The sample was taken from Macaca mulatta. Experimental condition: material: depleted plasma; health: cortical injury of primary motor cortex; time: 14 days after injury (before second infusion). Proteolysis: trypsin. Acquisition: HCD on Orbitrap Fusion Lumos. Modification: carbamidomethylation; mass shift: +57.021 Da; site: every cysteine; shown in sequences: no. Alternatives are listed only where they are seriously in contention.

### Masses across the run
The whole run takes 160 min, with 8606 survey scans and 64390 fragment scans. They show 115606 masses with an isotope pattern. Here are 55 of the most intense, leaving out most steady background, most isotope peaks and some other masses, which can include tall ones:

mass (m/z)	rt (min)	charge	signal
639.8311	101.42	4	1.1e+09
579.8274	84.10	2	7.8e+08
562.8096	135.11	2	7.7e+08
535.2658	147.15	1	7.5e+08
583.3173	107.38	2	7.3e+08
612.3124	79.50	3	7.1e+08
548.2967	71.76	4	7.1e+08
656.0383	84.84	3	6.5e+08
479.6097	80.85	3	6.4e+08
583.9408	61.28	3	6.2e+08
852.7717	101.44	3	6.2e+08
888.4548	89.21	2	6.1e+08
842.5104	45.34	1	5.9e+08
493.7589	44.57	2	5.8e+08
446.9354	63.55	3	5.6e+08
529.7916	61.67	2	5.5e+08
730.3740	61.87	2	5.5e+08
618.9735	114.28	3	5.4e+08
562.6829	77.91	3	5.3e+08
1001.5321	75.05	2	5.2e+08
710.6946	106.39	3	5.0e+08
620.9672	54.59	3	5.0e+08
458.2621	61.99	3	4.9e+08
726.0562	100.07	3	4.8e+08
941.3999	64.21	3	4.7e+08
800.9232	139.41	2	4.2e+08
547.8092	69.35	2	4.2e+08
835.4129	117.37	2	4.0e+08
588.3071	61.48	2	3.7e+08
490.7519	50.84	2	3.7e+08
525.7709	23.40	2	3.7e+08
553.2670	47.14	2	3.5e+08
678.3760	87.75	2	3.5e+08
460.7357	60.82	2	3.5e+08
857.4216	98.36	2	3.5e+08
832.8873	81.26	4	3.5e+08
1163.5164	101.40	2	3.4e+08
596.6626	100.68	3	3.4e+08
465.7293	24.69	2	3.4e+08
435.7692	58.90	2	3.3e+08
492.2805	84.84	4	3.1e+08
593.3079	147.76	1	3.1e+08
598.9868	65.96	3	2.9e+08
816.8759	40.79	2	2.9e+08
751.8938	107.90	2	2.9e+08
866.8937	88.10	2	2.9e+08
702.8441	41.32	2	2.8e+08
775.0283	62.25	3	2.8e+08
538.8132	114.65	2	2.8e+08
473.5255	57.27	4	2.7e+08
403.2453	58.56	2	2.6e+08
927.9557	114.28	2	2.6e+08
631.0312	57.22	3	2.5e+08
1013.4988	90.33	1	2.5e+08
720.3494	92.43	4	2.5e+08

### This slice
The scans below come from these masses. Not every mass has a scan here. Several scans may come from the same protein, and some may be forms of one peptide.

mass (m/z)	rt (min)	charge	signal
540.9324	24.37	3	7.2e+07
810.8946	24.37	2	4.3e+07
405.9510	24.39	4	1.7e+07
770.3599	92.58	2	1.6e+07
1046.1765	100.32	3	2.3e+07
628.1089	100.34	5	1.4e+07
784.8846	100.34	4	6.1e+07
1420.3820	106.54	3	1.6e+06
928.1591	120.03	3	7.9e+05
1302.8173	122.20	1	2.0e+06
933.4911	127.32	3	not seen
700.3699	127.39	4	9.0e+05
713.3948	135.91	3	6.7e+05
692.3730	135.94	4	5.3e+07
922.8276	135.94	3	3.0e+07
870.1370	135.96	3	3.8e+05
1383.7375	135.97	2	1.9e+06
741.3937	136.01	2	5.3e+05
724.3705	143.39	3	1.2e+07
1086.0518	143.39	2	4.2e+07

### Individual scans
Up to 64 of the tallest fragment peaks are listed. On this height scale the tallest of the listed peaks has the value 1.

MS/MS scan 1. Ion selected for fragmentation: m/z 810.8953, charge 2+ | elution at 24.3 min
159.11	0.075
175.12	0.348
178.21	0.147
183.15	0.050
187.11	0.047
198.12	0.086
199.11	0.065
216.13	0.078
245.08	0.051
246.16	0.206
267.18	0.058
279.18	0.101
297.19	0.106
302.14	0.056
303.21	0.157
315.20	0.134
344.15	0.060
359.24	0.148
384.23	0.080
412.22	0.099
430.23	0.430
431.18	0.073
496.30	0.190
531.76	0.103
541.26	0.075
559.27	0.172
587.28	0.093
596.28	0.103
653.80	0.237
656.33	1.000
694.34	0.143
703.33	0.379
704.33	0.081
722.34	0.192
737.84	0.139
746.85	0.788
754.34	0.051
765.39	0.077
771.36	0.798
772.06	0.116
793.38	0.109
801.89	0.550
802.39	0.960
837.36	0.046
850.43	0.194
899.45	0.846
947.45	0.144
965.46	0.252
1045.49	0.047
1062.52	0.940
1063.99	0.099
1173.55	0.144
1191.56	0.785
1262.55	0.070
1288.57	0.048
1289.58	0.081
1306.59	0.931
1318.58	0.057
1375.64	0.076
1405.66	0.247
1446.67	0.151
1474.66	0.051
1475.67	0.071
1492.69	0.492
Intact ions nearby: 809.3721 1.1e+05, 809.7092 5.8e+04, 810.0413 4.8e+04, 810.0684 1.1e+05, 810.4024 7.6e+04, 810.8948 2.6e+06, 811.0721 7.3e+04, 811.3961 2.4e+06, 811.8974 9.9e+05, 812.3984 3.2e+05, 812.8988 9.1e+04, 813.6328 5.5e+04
Match: KSVDEYKDCHLAR - 99%
From: Serotransferrin (TF, A0A5K1UJL3)
Peak identities: 656.33 is y_5, 802.39 is p-NH3^2, 1062.52 is y_8, 1306.59 is y_10, 899.45 is y_7, 771.36 is y_6, 746.85 is y_12^2, 1191.56 is y_9, 801.89 is p-H2O^2, 1492.69 is y_12, 430.23 is b_4, 703.33 is y_11^2, 175.12 is y_1, 965.46 is b_8, 1405.66 is y_11, 653.80 is y_10^2, 246.16 is y_2, 850.43 is b_7, 722.34 is b_6, 496.30 is y_4, 559.27 is b_5, 1446.67 is b_12, 359.24 is y_3, 1173.55 is y_9-H2O, 947.45 is b_8-H2O, 694.34 is a_6, 737.84 is y_12-H2O^2, 315.20 is b_3, 297.19 is b_3-H2O, 596.28 is y_9^2, 531.76 is y_8^2, 412.22 is b_4-H2O, 587.28 is y_9-H2O^2, 198.12 is b_2-H2O, 704.33 is b_6-H2O, 216.13 is b_2, 1375.64 is b_11, 159.11 is internal SV-CO, 541.26 is b_5-H2O, 431.18 is internal SVDE, 1475.67 is y_12-NH3, 1262.55 is b_10, 199.11 is b_2-NH3, 344.15 is internal VDE, 302.14 is internal SVD, 754.34 is y_6-NH3, 245.08 is internal DE, 1288.57 is y_10-H2O, 1045.49 is y_8-NH3, 187.11 is internal SV

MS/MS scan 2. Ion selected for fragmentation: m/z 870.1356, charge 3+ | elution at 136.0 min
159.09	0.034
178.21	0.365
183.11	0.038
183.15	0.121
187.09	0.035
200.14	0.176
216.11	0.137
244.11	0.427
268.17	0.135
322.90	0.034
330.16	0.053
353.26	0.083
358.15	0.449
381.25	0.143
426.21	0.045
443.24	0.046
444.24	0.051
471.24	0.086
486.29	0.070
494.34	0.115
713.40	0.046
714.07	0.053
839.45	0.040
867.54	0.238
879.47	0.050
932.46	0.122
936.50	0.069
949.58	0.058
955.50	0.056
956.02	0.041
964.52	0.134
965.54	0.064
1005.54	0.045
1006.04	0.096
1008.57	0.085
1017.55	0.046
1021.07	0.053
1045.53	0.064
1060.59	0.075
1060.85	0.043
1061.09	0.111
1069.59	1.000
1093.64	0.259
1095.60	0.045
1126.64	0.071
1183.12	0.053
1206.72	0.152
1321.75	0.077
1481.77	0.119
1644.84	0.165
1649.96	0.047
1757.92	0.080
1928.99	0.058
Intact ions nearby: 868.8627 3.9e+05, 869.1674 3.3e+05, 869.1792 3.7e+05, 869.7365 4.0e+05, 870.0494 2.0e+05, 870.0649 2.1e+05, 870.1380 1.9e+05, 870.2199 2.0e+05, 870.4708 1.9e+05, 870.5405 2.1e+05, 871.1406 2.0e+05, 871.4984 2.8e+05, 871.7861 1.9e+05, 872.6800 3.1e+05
Match: GWNIPIGLLYCDLPEPRKPLEK - 99%
From: Serotransferrin (TF, A0A5K1UJL3)
Peak identities: 1069.59 is y_18^2, 358.15 is b_3, 244.11 is b_2, 1093.64 is y_9, 867.54 is y_7, 1644.84 is y_13, 1206.72 is y_10, 381.25 is internal IPIG, 216.11 is a_2, 268.17 is internal PIG, 964.52 is y_16^2, 1481.77 is y_12, 494.34 is internal PIGLL, 1061.09 is y_18-H2O^2+i, 471.24 is b_4, 1757.92 is y_14, 1321.75 is y_11, 1060.59 is y_18-H2O^2, 486.29 is y_4, 330.16 is a_3, 1021.07 is y_17^2, 879.47 is y_14^2, 443.24 is a_4, 956.02 is y_16-NH3^2, 159.09 is immonium W

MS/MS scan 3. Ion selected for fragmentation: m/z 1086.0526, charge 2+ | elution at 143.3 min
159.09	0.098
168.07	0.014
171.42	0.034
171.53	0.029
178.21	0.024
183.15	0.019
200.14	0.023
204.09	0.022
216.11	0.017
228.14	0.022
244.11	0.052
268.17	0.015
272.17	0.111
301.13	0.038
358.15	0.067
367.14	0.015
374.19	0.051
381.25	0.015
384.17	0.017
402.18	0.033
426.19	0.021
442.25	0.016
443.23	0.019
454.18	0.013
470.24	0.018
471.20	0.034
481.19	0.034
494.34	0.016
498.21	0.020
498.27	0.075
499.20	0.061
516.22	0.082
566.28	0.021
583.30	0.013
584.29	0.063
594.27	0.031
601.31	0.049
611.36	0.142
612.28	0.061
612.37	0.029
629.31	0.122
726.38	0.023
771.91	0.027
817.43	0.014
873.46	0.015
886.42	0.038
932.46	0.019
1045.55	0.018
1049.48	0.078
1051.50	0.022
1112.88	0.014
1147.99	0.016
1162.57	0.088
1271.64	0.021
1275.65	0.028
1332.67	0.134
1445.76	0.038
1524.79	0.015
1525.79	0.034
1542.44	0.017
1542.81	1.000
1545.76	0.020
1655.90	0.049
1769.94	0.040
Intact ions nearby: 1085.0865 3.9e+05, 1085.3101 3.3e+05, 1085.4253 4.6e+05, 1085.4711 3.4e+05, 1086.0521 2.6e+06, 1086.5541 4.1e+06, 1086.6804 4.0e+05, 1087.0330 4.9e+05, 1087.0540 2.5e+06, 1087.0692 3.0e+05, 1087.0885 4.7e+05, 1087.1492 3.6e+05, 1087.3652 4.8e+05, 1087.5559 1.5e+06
Match: SAGWNIPIGLLYCDLPEPR - 99%
From: Serotransferrin (TF, A0A5K1UJL3)
Peak identities: 1542.81 is y_13, 611.36 is y_5, 1332.67 is y_11, 629.31 is b_6, 272.17 is y_2, 159.09 is immonium W, 1162.57 is y_9, 516.22 is b_5, 1049.48 is y_8, 498.27 is y_4, 358.15 is internal GWN, 499.20 is b_5-NH3, 612.28 is b_6-NH3, 244.11 is internal GW, 374.19 is a_4, 1655.90 is y_14, 601.31 is a_6, 1769.94 is y_15, 301.13 is internal WN, 1445.76 is y_12, 886.42 is y_7, 1525.79 is y_13-NH3, 402.18 is b_4, 1275.65 is y_10, 771.91 is y_13^2, 726.38 is y_6, 200.14 is internal NI-CO, 228.14 is internal NI, 498.21 is b_5-H2O, 384.17 is b_4-H2O, 216.11 is internal GW-CO, 494.34 is internal PIGLL, 381.25 is internal IPIG, 1524.79 is y_13-H2O, 268.17 is internal PIG

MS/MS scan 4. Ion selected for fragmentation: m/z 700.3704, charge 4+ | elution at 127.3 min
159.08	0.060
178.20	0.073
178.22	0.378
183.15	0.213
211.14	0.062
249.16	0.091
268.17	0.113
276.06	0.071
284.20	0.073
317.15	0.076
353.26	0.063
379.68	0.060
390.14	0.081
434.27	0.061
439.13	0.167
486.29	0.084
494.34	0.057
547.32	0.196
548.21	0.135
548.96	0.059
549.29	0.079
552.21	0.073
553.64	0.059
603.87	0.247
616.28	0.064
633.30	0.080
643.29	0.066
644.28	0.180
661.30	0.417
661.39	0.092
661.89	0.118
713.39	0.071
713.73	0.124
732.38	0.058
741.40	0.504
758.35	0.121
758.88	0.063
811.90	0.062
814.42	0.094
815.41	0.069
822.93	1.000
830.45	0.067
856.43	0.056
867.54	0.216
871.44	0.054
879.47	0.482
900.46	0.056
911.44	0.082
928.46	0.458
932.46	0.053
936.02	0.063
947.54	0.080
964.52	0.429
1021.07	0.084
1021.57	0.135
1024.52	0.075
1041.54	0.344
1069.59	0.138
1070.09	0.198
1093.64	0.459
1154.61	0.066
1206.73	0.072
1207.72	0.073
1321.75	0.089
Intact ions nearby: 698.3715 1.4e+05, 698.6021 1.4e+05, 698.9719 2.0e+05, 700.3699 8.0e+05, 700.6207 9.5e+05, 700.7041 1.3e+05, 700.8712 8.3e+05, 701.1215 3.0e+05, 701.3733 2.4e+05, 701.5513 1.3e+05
Relative to scan 2, the neutral mass is about 190.07 Da heavier. Recurring here: scan 2's y_7, y_9, y_10, y_11, y_14^2, y_16^2, y_17^2 and y_18^2. Shifted by that mass: that scan's b_3 to 548.21 (b_5 here), b_4 to 661.30 (b_6 here).
Match: SAGW[+31.9898]NIPIGLLYCDLPEPRKPLEK - 85% / something else - 15%
From: Serotransferrin (TF, A0A5K1UJL3)
Peak identities: 822.93 is y_13^2, 741.40 is y_12^2, 879.47 is y_14^2, 1093.64 is y_9, 928.46 is b_9, 964.52 is y_16^2, 661.30 is b_6, 1041.54 is b_10, 603.87 is y_10^2, 867.54 is y_7, 183.15 is internal IP-CO, 1070.09 is y_18^2+i, 547.32 is y_9^2, 644.28 is b_6-NH3, 439.13 is internal YCD, 1069.59 is y_18^2, 1021.57 is y_17^2+i, 548.21 is b_5, 713.73 is y_18^3+i, 758.35 is b_7, 268.17 is internal PIG, 814.42 is y_13-NH3^2, 1321.75 is y_11, 486.29 is y_4, 1021.07 is y_17^2, 390.14 is internal GW[+31.9898]N, 633.30 is a_6, 549.29 is y_13^3+i, 1024.52 is b_10-NH3, 284.20 is internal IGL, 552.21 is internal LYCD, 1206.73 is y_10, 276.06 is internal CD, 713.39 is y_18^3, 643.29 is b_6-H2O, 211.14 is internal IP, 434.27 is y_7^2, 159.08 is b_2, 548.96 is y_13^3, 494.34 is internal PIGLL, 900.46 is a_9, 871.44 is b_8

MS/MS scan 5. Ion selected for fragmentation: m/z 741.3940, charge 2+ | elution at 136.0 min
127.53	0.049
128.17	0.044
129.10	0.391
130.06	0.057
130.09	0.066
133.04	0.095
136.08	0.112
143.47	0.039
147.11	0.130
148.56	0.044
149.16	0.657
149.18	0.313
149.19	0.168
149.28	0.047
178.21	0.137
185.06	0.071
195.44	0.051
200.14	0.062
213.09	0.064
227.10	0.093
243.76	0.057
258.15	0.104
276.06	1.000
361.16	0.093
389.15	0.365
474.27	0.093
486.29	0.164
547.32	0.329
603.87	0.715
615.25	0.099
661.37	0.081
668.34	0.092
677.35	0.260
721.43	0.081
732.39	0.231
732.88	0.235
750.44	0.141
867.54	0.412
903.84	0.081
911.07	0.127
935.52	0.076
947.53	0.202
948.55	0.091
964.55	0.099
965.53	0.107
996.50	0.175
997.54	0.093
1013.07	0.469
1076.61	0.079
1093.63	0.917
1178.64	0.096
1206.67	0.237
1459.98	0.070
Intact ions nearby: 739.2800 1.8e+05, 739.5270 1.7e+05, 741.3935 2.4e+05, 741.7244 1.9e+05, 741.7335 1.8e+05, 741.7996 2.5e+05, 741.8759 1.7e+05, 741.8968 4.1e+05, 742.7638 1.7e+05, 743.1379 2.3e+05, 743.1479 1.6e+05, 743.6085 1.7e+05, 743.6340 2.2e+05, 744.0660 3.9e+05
Relative to scan 2, this peptide measures about 1126.61 Da lighter. Shared peaks include scan 2's y_4, y_7 and y_9.
Match: CDLPEPRKPLEK - 99%
From: Serotransferrin (TF, A0A5K1UJL3)
Peak identities: 276.06 is b_2, 1093.63 is y_9, 603.87 is y_10^2, 867.54 is y_7, 129.10 is y_1-H2O, 389.15 is b_3, 547.32 is y_9^2, 732.88 is p-NH3^2, 732.39 is p-H2O^2, 996.50 is b_8, 486.29 is y_4, 147.11 is y_1, 258.15 is y_2-H2O, 615.25 is b_5, 133.04 is a_1, 227.10 is internal PE, 361.16 is a_3, 668.34 is b_11^2, 661.37 is y_11^2, 721.43 is internal PRKPLE, 1076.61 is y_9-NH3, 130.09 is y_1-NH3

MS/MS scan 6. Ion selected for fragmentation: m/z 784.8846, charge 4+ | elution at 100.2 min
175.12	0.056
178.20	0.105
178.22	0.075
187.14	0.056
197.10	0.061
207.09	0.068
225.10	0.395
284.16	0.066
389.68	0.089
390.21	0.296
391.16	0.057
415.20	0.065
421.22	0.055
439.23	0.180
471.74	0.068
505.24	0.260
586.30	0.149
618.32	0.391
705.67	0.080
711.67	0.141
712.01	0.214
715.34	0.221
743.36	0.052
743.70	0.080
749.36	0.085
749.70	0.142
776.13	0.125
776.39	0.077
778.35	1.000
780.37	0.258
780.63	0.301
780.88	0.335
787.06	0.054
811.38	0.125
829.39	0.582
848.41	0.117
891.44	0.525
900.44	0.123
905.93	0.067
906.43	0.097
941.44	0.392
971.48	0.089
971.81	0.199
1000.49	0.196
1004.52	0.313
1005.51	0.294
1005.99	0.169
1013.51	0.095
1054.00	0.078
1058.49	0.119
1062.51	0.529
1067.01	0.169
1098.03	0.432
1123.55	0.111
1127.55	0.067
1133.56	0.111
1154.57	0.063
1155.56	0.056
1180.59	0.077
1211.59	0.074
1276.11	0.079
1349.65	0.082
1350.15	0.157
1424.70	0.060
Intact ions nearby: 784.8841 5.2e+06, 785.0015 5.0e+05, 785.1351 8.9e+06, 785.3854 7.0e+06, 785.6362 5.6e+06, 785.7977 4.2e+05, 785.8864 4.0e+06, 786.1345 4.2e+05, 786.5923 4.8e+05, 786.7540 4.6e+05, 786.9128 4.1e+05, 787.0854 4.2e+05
Match: HSTIFENLANKADRDQYELLCLDNTR - 99%
From: Serotransferrin (TF, A0A5K1UJL3)
Peak identities: 778.35 is y_6, 829.39 is b_7, 1062.51 is y_17^2, 891.44 is y_7, 1098.03 is y_18^2, 225.10 is b_2, 941.44 is y_15^2, 618.32 is y_5, 780.88 is p-NH3^4+i, 1004.52 is y_8, 780.63 is p-NH3^4, 390.21 is y_3, 505.24 is y_4, 715.34 is b_6, 712.01 is b_18^3+i, 971.81 is y_24^3+i, 1000.49 is y_25^3, 439.23 is b_4, 1067.01 is b_18^2, 1350.15 is y_22^2+i, 586.30 is b_5, 749.70 is b_19^3+i, 711.67 is b_18^3, 811.38 is b_7-H2O, 1058.49 is b_18-NH3^2, 848.41 is y_13^2, 1133.56 is y_9, 1123.55 is b_19^2, 906.43 is y_14^2+i, 1013.51 is b_9, 389.68 is y_6^2, 971.48 is y_24^3, 749.36 is b_19^3, 1349.65 is y_22^2, 1276.11 is y_21^2, 1054.00 is y_17-NH3^2, 1211.59 is y_20^2, 471.74 is b_8^2, 207.09 is b_2-H2O, 905.93 is y_14^2, 1127.55 is b_10, 415.20 is b_7^2, 1154.57 is y_19^2, 197.10 is a_2, 1424.70 is y_11, 391.16 is internal FEN, 175.12 is y_1, 421.22 is b_4-H2O, 787.06 is b_20^3

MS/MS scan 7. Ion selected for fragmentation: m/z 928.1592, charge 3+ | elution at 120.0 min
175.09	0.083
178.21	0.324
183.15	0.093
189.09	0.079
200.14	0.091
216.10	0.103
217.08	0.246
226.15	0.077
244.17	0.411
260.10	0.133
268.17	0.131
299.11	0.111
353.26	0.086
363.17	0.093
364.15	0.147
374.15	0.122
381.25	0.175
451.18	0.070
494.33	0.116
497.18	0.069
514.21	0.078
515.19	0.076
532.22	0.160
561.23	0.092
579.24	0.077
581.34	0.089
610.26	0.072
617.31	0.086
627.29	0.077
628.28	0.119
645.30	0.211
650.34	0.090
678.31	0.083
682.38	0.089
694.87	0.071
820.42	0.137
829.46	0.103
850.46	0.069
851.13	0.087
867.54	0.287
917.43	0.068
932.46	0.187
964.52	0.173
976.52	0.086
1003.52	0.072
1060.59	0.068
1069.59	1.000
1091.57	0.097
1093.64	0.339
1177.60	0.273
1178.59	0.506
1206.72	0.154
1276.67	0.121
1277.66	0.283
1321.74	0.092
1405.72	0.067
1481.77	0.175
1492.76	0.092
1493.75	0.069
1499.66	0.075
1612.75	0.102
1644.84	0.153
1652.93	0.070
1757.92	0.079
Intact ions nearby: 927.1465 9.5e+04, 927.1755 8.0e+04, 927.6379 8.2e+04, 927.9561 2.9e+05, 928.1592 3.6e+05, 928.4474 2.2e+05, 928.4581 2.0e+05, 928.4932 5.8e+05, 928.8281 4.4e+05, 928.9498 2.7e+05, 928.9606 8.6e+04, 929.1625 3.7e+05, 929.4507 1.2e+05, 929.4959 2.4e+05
Match: SAGW[+15.9949]NIPIGLLYCDLPEPRKPLEK - 40% / something else - 60%
From: Serotransferrin (TF, A0A5K1UJL3), if the peptide is right
Peak identities: 1069.59 is y_18^2, 1093.64 is y_9, 867.54 is y_7, 645.30 is b_6, 381.25 is internal IPIG, 1481.77 is y_12, 964.52 is y_16^2, 532.22 is b_5, 1206.72 is y_10, 1644.84 is y_13, 268.17 is internal PIG, 374.15 is internal GW[+15.9949]N, 628.28 is b_6-NH3, 494.33 is internal PIGLL, 216.10 is b_3, 1321.74 is y_11, 617.31 is a_6, 1757.92 is y_14, 514.21 is b_5-H2O, 627.29 is b_6-H2O, 515.19 is b_5-NH3, 1060.59 is y_18-H2O^2

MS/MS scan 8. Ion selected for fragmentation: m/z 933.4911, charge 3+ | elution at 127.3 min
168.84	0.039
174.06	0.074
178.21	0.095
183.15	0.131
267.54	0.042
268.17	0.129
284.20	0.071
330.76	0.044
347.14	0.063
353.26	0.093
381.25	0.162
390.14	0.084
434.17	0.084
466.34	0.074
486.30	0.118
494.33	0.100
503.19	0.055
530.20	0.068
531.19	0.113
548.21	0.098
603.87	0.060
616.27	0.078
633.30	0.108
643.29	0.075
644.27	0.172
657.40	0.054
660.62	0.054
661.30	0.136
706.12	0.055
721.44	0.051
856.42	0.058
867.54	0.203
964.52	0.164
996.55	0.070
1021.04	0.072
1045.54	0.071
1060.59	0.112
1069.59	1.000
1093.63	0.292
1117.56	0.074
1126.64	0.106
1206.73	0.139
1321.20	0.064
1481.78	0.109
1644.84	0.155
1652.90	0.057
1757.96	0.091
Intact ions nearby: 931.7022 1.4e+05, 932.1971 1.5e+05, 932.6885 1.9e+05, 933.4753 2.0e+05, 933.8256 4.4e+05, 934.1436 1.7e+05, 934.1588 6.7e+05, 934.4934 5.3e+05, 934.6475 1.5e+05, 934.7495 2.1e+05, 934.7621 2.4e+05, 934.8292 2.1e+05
Same neutral mass as scan 4, in a different charge state and at about the same time. Recurring here: that scan's b_6, y_4, y_7, y_9, y_10, y_10^2, y_16^2 and y_18^2.
Match: SAGW[+31.9898]NIPIGLLYCDLPEPRKPLEK - 85% / something else - 15%
From: Serotransferrin (TF, A0A5K1UJL3)
Peak identities: 1069.59 is y_18^2, 1093.63 is y_9, 867.54 is y_7, 644.27 is b_6-NH3, 964.52 is y_16^2, 381.25 is internal IPIG, 1644.84 is y_13, 1206.73 is y_10, 661.30 is b_6, 268.17 is internal PIG, 486.30 is y_4, 531.19 is b_5-NH3, 1060.59 is y_18-H2O^2, 1481.78 is y_12, 633.30 is a_6, 494.33 is internal PIGLL, 548.21 is b_5, 1757.96 is y_14, 434.17 is b_4, 390.14 is internal GW[+31.9898]N, 643.29 is b_6-H2O, 284.20 is internal IGL, 530.20 is b_5-H2O, 347.14 is internal AGW[+31.9898], 603.87 is y_10^2, 657.40 is internal PIGLLY, 721.44 is internal PRKPLE

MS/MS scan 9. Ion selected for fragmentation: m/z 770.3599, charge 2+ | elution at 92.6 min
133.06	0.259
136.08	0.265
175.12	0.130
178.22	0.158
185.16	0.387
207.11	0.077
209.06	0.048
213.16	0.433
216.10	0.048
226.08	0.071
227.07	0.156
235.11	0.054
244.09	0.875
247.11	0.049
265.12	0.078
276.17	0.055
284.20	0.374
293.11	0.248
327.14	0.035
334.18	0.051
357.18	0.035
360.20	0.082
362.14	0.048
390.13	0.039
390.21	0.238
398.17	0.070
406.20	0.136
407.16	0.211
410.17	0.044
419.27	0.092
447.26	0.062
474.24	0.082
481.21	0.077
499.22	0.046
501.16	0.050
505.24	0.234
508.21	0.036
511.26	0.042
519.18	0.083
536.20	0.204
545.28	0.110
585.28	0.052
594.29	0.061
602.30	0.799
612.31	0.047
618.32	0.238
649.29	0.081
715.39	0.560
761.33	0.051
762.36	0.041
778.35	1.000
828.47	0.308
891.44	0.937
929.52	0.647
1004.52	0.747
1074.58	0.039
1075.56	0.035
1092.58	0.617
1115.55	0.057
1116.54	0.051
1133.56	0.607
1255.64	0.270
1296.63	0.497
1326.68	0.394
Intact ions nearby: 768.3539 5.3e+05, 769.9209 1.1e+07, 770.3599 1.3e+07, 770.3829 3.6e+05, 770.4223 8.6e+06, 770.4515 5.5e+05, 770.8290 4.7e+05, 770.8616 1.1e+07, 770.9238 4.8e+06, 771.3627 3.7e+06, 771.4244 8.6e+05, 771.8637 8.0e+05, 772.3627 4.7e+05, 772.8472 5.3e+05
Compared with scan 6, the neutral mass is about 1596.80 Da lighter. Recurring here: that scan's y_1, y_3, y_4, y_5, y_6, y_7, y_8 and y_9.
Match: DQYELLCLDNTR - 99%
From: Serotransferrin (TF, A0A5K1UJL3)
Peak identities: 778.35 is y_6, 891.44 is y_7, 244.09 is b_2, 1004.52 is y_8, 1133.56 is y_9, 1296.63 is y_10, 136.08 is immonium Y, 293.11 is internal YE, 618.32 is y_5, 390.21 is y_3, 505.24 is y_4, 407.16 is b_3, 536.20 is b_4, 227.07 is b_2-NH3, 406.20 is internal YEL, 175.12 is y_1, 519.18 is b_4-NH3, 649.29 is b_5, 265.12 is internal YE-CO, 226.08 is b_2-H2O, 1115.55 is y_9-H2O, 276.17 is y_2, 1116.54 is y_9-NH3, 761.33 is y_6-NH3, 216.10 is a_2, 762.36 is b_6, 390.13 is b_3-NH3, 508.21 is a_4
Probable second peptide in the scan: LVAYYTLIGANGQR, 2+, precursor 769.92. Ions: 213.16 is b_2, 284.20 is b_3, 447.26 is b_4, 474.24 is y_4, 545.28 is y_5, 602.30 is y_6, 715.39 is y_7, 828.47 is y_8, 929.52 is y_9, 1092.58 is y_10, 1255.64 is y_11, 1326.68 is y_12

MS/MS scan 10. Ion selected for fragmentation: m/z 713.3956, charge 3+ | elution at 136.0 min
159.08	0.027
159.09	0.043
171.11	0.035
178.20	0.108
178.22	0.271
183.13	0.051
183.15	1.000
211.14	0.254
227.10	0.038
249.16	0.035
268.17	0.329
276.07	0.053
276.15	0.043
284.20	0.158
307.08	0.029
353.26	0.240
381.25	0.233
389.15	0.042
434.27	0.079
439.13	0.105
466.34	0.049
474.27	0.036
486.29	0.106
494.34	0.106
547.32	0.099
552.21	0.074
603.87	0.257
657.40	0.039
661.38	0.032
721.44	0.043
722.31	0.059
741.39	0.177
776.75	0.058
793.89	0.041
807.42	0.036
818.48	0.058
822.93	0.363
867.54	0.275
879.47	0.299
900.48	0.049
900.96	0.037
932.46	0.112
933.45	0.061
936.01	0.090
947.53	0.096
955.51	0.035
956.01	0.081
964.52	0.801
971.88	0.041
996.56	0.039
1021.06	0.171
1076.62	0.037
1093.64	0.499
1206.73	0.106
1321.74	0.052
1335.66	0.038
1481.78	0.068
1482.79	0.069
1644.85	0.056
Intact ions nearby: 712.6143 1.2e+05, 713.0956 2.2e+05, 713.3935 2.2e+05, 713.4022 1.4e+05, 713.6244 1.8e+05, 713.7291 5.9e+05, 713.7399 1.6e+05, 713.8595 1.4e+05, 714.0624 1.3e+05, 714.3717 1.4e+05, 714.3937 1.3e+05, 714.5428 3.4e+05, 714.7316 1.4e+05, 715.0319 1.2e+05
Compared with scan 2, the neutral mass is about 470.22 Da lighter. Recurring here: scan 2's y_9, y_10, y_11, y_12, y_13, y_14^2, y_16^2 and y_17^2.
Match: PIGLLYCDLPEPRKPLEK - 99%
From: Serotransferrin (TF, A0A5K1UJL3)
Peak identities: 183.15 is a_2, 964.52 is y_16^2, 1093.64 is y_9, 822.93 is y_13^2, 268.17 is b_3, 879.47 is y_14^2, 867.54 is y_7, 603.87 is y_10^2, 211.14 is b_2, 353.26 is a_4, 381.25 is b_4, 741.39 is y_12^2, 1021.06 is y_17^2, 284.20 is internal IGL, 932.46 is b_8, 1206.73 is y_10, 486.29 is y_4, 494.34 is b_5, 439.13 is internal YCD, 547.32 is y_9^2, 936.01 is y_15^2, 956.01 is y_16-NH3^2, 434.27 is y_7^2, 552.21 is internal LYCD, 1481.78 is y_12, 1644.85 is y_13, 276.07 is internal CD, 1321.74 is y_11, 466.34 is a_5, 276.15 is y_2, 721.44 is internal PRKPLE, 389.15 is internal CDL, 657.40 is b_6, 227.10 is internal PE, 1076.62 is y_9-NH3, 171.11 is internal IG, 955.51 is y_16-H2O^2, 661.38 is y_11^2

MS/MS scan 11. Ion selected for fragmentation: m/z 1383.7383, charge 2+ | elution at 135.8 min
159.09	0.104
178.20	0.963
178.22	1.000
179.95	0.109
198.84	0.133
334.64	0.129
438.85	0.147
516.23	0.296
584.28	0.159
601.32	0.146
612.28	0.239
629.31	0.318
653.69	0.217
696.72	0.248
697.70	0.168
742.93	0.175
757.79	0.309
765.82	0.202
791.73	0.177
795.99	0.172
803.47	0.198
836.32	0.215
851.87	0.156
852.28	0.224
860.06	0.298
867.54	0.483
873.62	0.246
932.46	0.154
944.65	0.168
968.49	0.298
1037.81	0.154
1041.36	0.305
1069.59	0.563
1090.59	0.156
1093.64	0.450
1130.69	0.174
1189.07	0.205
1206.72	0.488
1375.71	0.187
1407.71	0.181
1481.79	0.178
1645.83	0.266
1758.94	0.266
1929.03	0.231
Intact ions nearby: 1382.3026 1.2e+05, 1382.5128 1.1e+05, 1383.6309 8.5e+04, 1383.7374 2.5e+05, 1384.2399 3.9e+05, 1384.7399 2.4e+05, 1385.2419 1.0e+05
Relative to scan 8, the neutral mass is about 31.99 Da lighter. The peaks in common include that scan's y_7, y_9, y_10, y_12 and y_18^2. Shifted by that mass: that scan's b_5 to 516.23, b_6 to 629.31.
Match: SAGWNIPIGLLYCDLPEPRKPLEK - 90%
From: Serotransferrin (TF, A0A5K1UJL3)
Peak identities: 1069.59 is y_18^2, 1206.72 is y_10, 867.54 is y_7, 1093.64 is y_9, 629.31 is b_6, 516.23 is b_5, 612.28 is b_6-NH3, 1481.79 is y_12, 159.09 is immonium W

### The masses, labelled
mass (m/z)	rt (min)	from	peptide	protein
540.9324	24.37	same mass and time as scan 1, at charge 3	KSVDEYKDCHLAR	Serotransferrin (A0A5K1UJL3)
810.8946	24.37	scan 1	KSVDEYKDCHLAR	Serotransferrin (A0A5K1UJL3)
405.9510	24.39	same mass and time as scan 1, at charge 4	KSVDEYKDCHLAR	Serotransferrin (A0A5K1UJL3)
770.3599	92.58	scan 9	DQYELLCLDNTR	Serotransferrin (A0A5K1UJL3)
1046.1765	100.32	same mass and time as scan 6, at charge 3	HSTIFENLANKADRDQYELLCLDNTR	Serotransferrin (A0A5K1UJL3)
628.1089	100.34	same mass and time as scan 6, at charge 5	HSTIFENLANKADRDQYELLCLDNTR	Serotransferrin (A0A5K1UJL3)
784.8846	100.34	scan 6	HSTIFENLANKADRDQYELLCLDNTR	Serotransferrin (A0A5K1UJL3)
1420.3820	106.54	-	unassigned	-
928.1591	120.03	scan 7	SAGW[+15.9949]NIPIGLLYCDLPEPRKPLEK (only a guess)	Serotransferrin (A0A5K1UJL3), if the peptide is right
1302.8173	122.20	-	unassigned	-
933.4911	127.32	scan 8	SAGW[+31.9898]NIPIGLLYCDLPEPRKPLEK	Serotransferrin (A0A5K1UJL3)
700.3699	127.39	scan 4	SAGW[+31.9898]NIPIGLLYCDLPEPRKPLEK	Serotransferrin (A0A5K1UJL3)
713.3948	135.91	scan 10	PIGLLYCDLPEPRKPLEK	Serotransferrin (A0A5K1UJL3)
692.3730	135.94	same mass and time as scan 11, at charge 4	SAGWNIPIGLLYCDLPEPRKPLEK	Serotransferrin (A0A5K1UJL3)
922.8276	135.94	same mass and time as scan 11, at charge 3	SAGWNIPIGLLYCDLPEPRKPLEK	Serotransferrin (A0A5K1UJL3)
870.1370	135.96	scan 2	GWNIPIGLLYCDLPEPRKPLEK	Serotransferrin (A0A5K1UJL3)
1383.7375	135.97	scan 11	SAGWNIPIGLLYCDLPEPRKPLEK	Serotransferrin (A0A5K1UJL3)
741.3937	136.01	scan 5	CDLPEPRKPLEK	Serotransferrin (A0A5K1UJL3)
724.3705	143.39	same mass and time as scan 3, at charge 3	SAGWNIPIGLLYCDLPEPR	Serotransferrin (A0A5K1UJL3)
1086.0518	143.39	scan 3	SAGWNIPIGLLYCDLPEPR	Serotransferrin (A0A5K1UJL3)

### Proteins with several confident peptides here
- Scans 1, 2, 3, 4, 5, 6, 8, 9, 10 and 11: 8 peptides of Serotransferrin (TF, A0A5K1UJL3). These scans cover residues 144-167 and 226-264 of its 698 residues. Scan 7 may belong here too.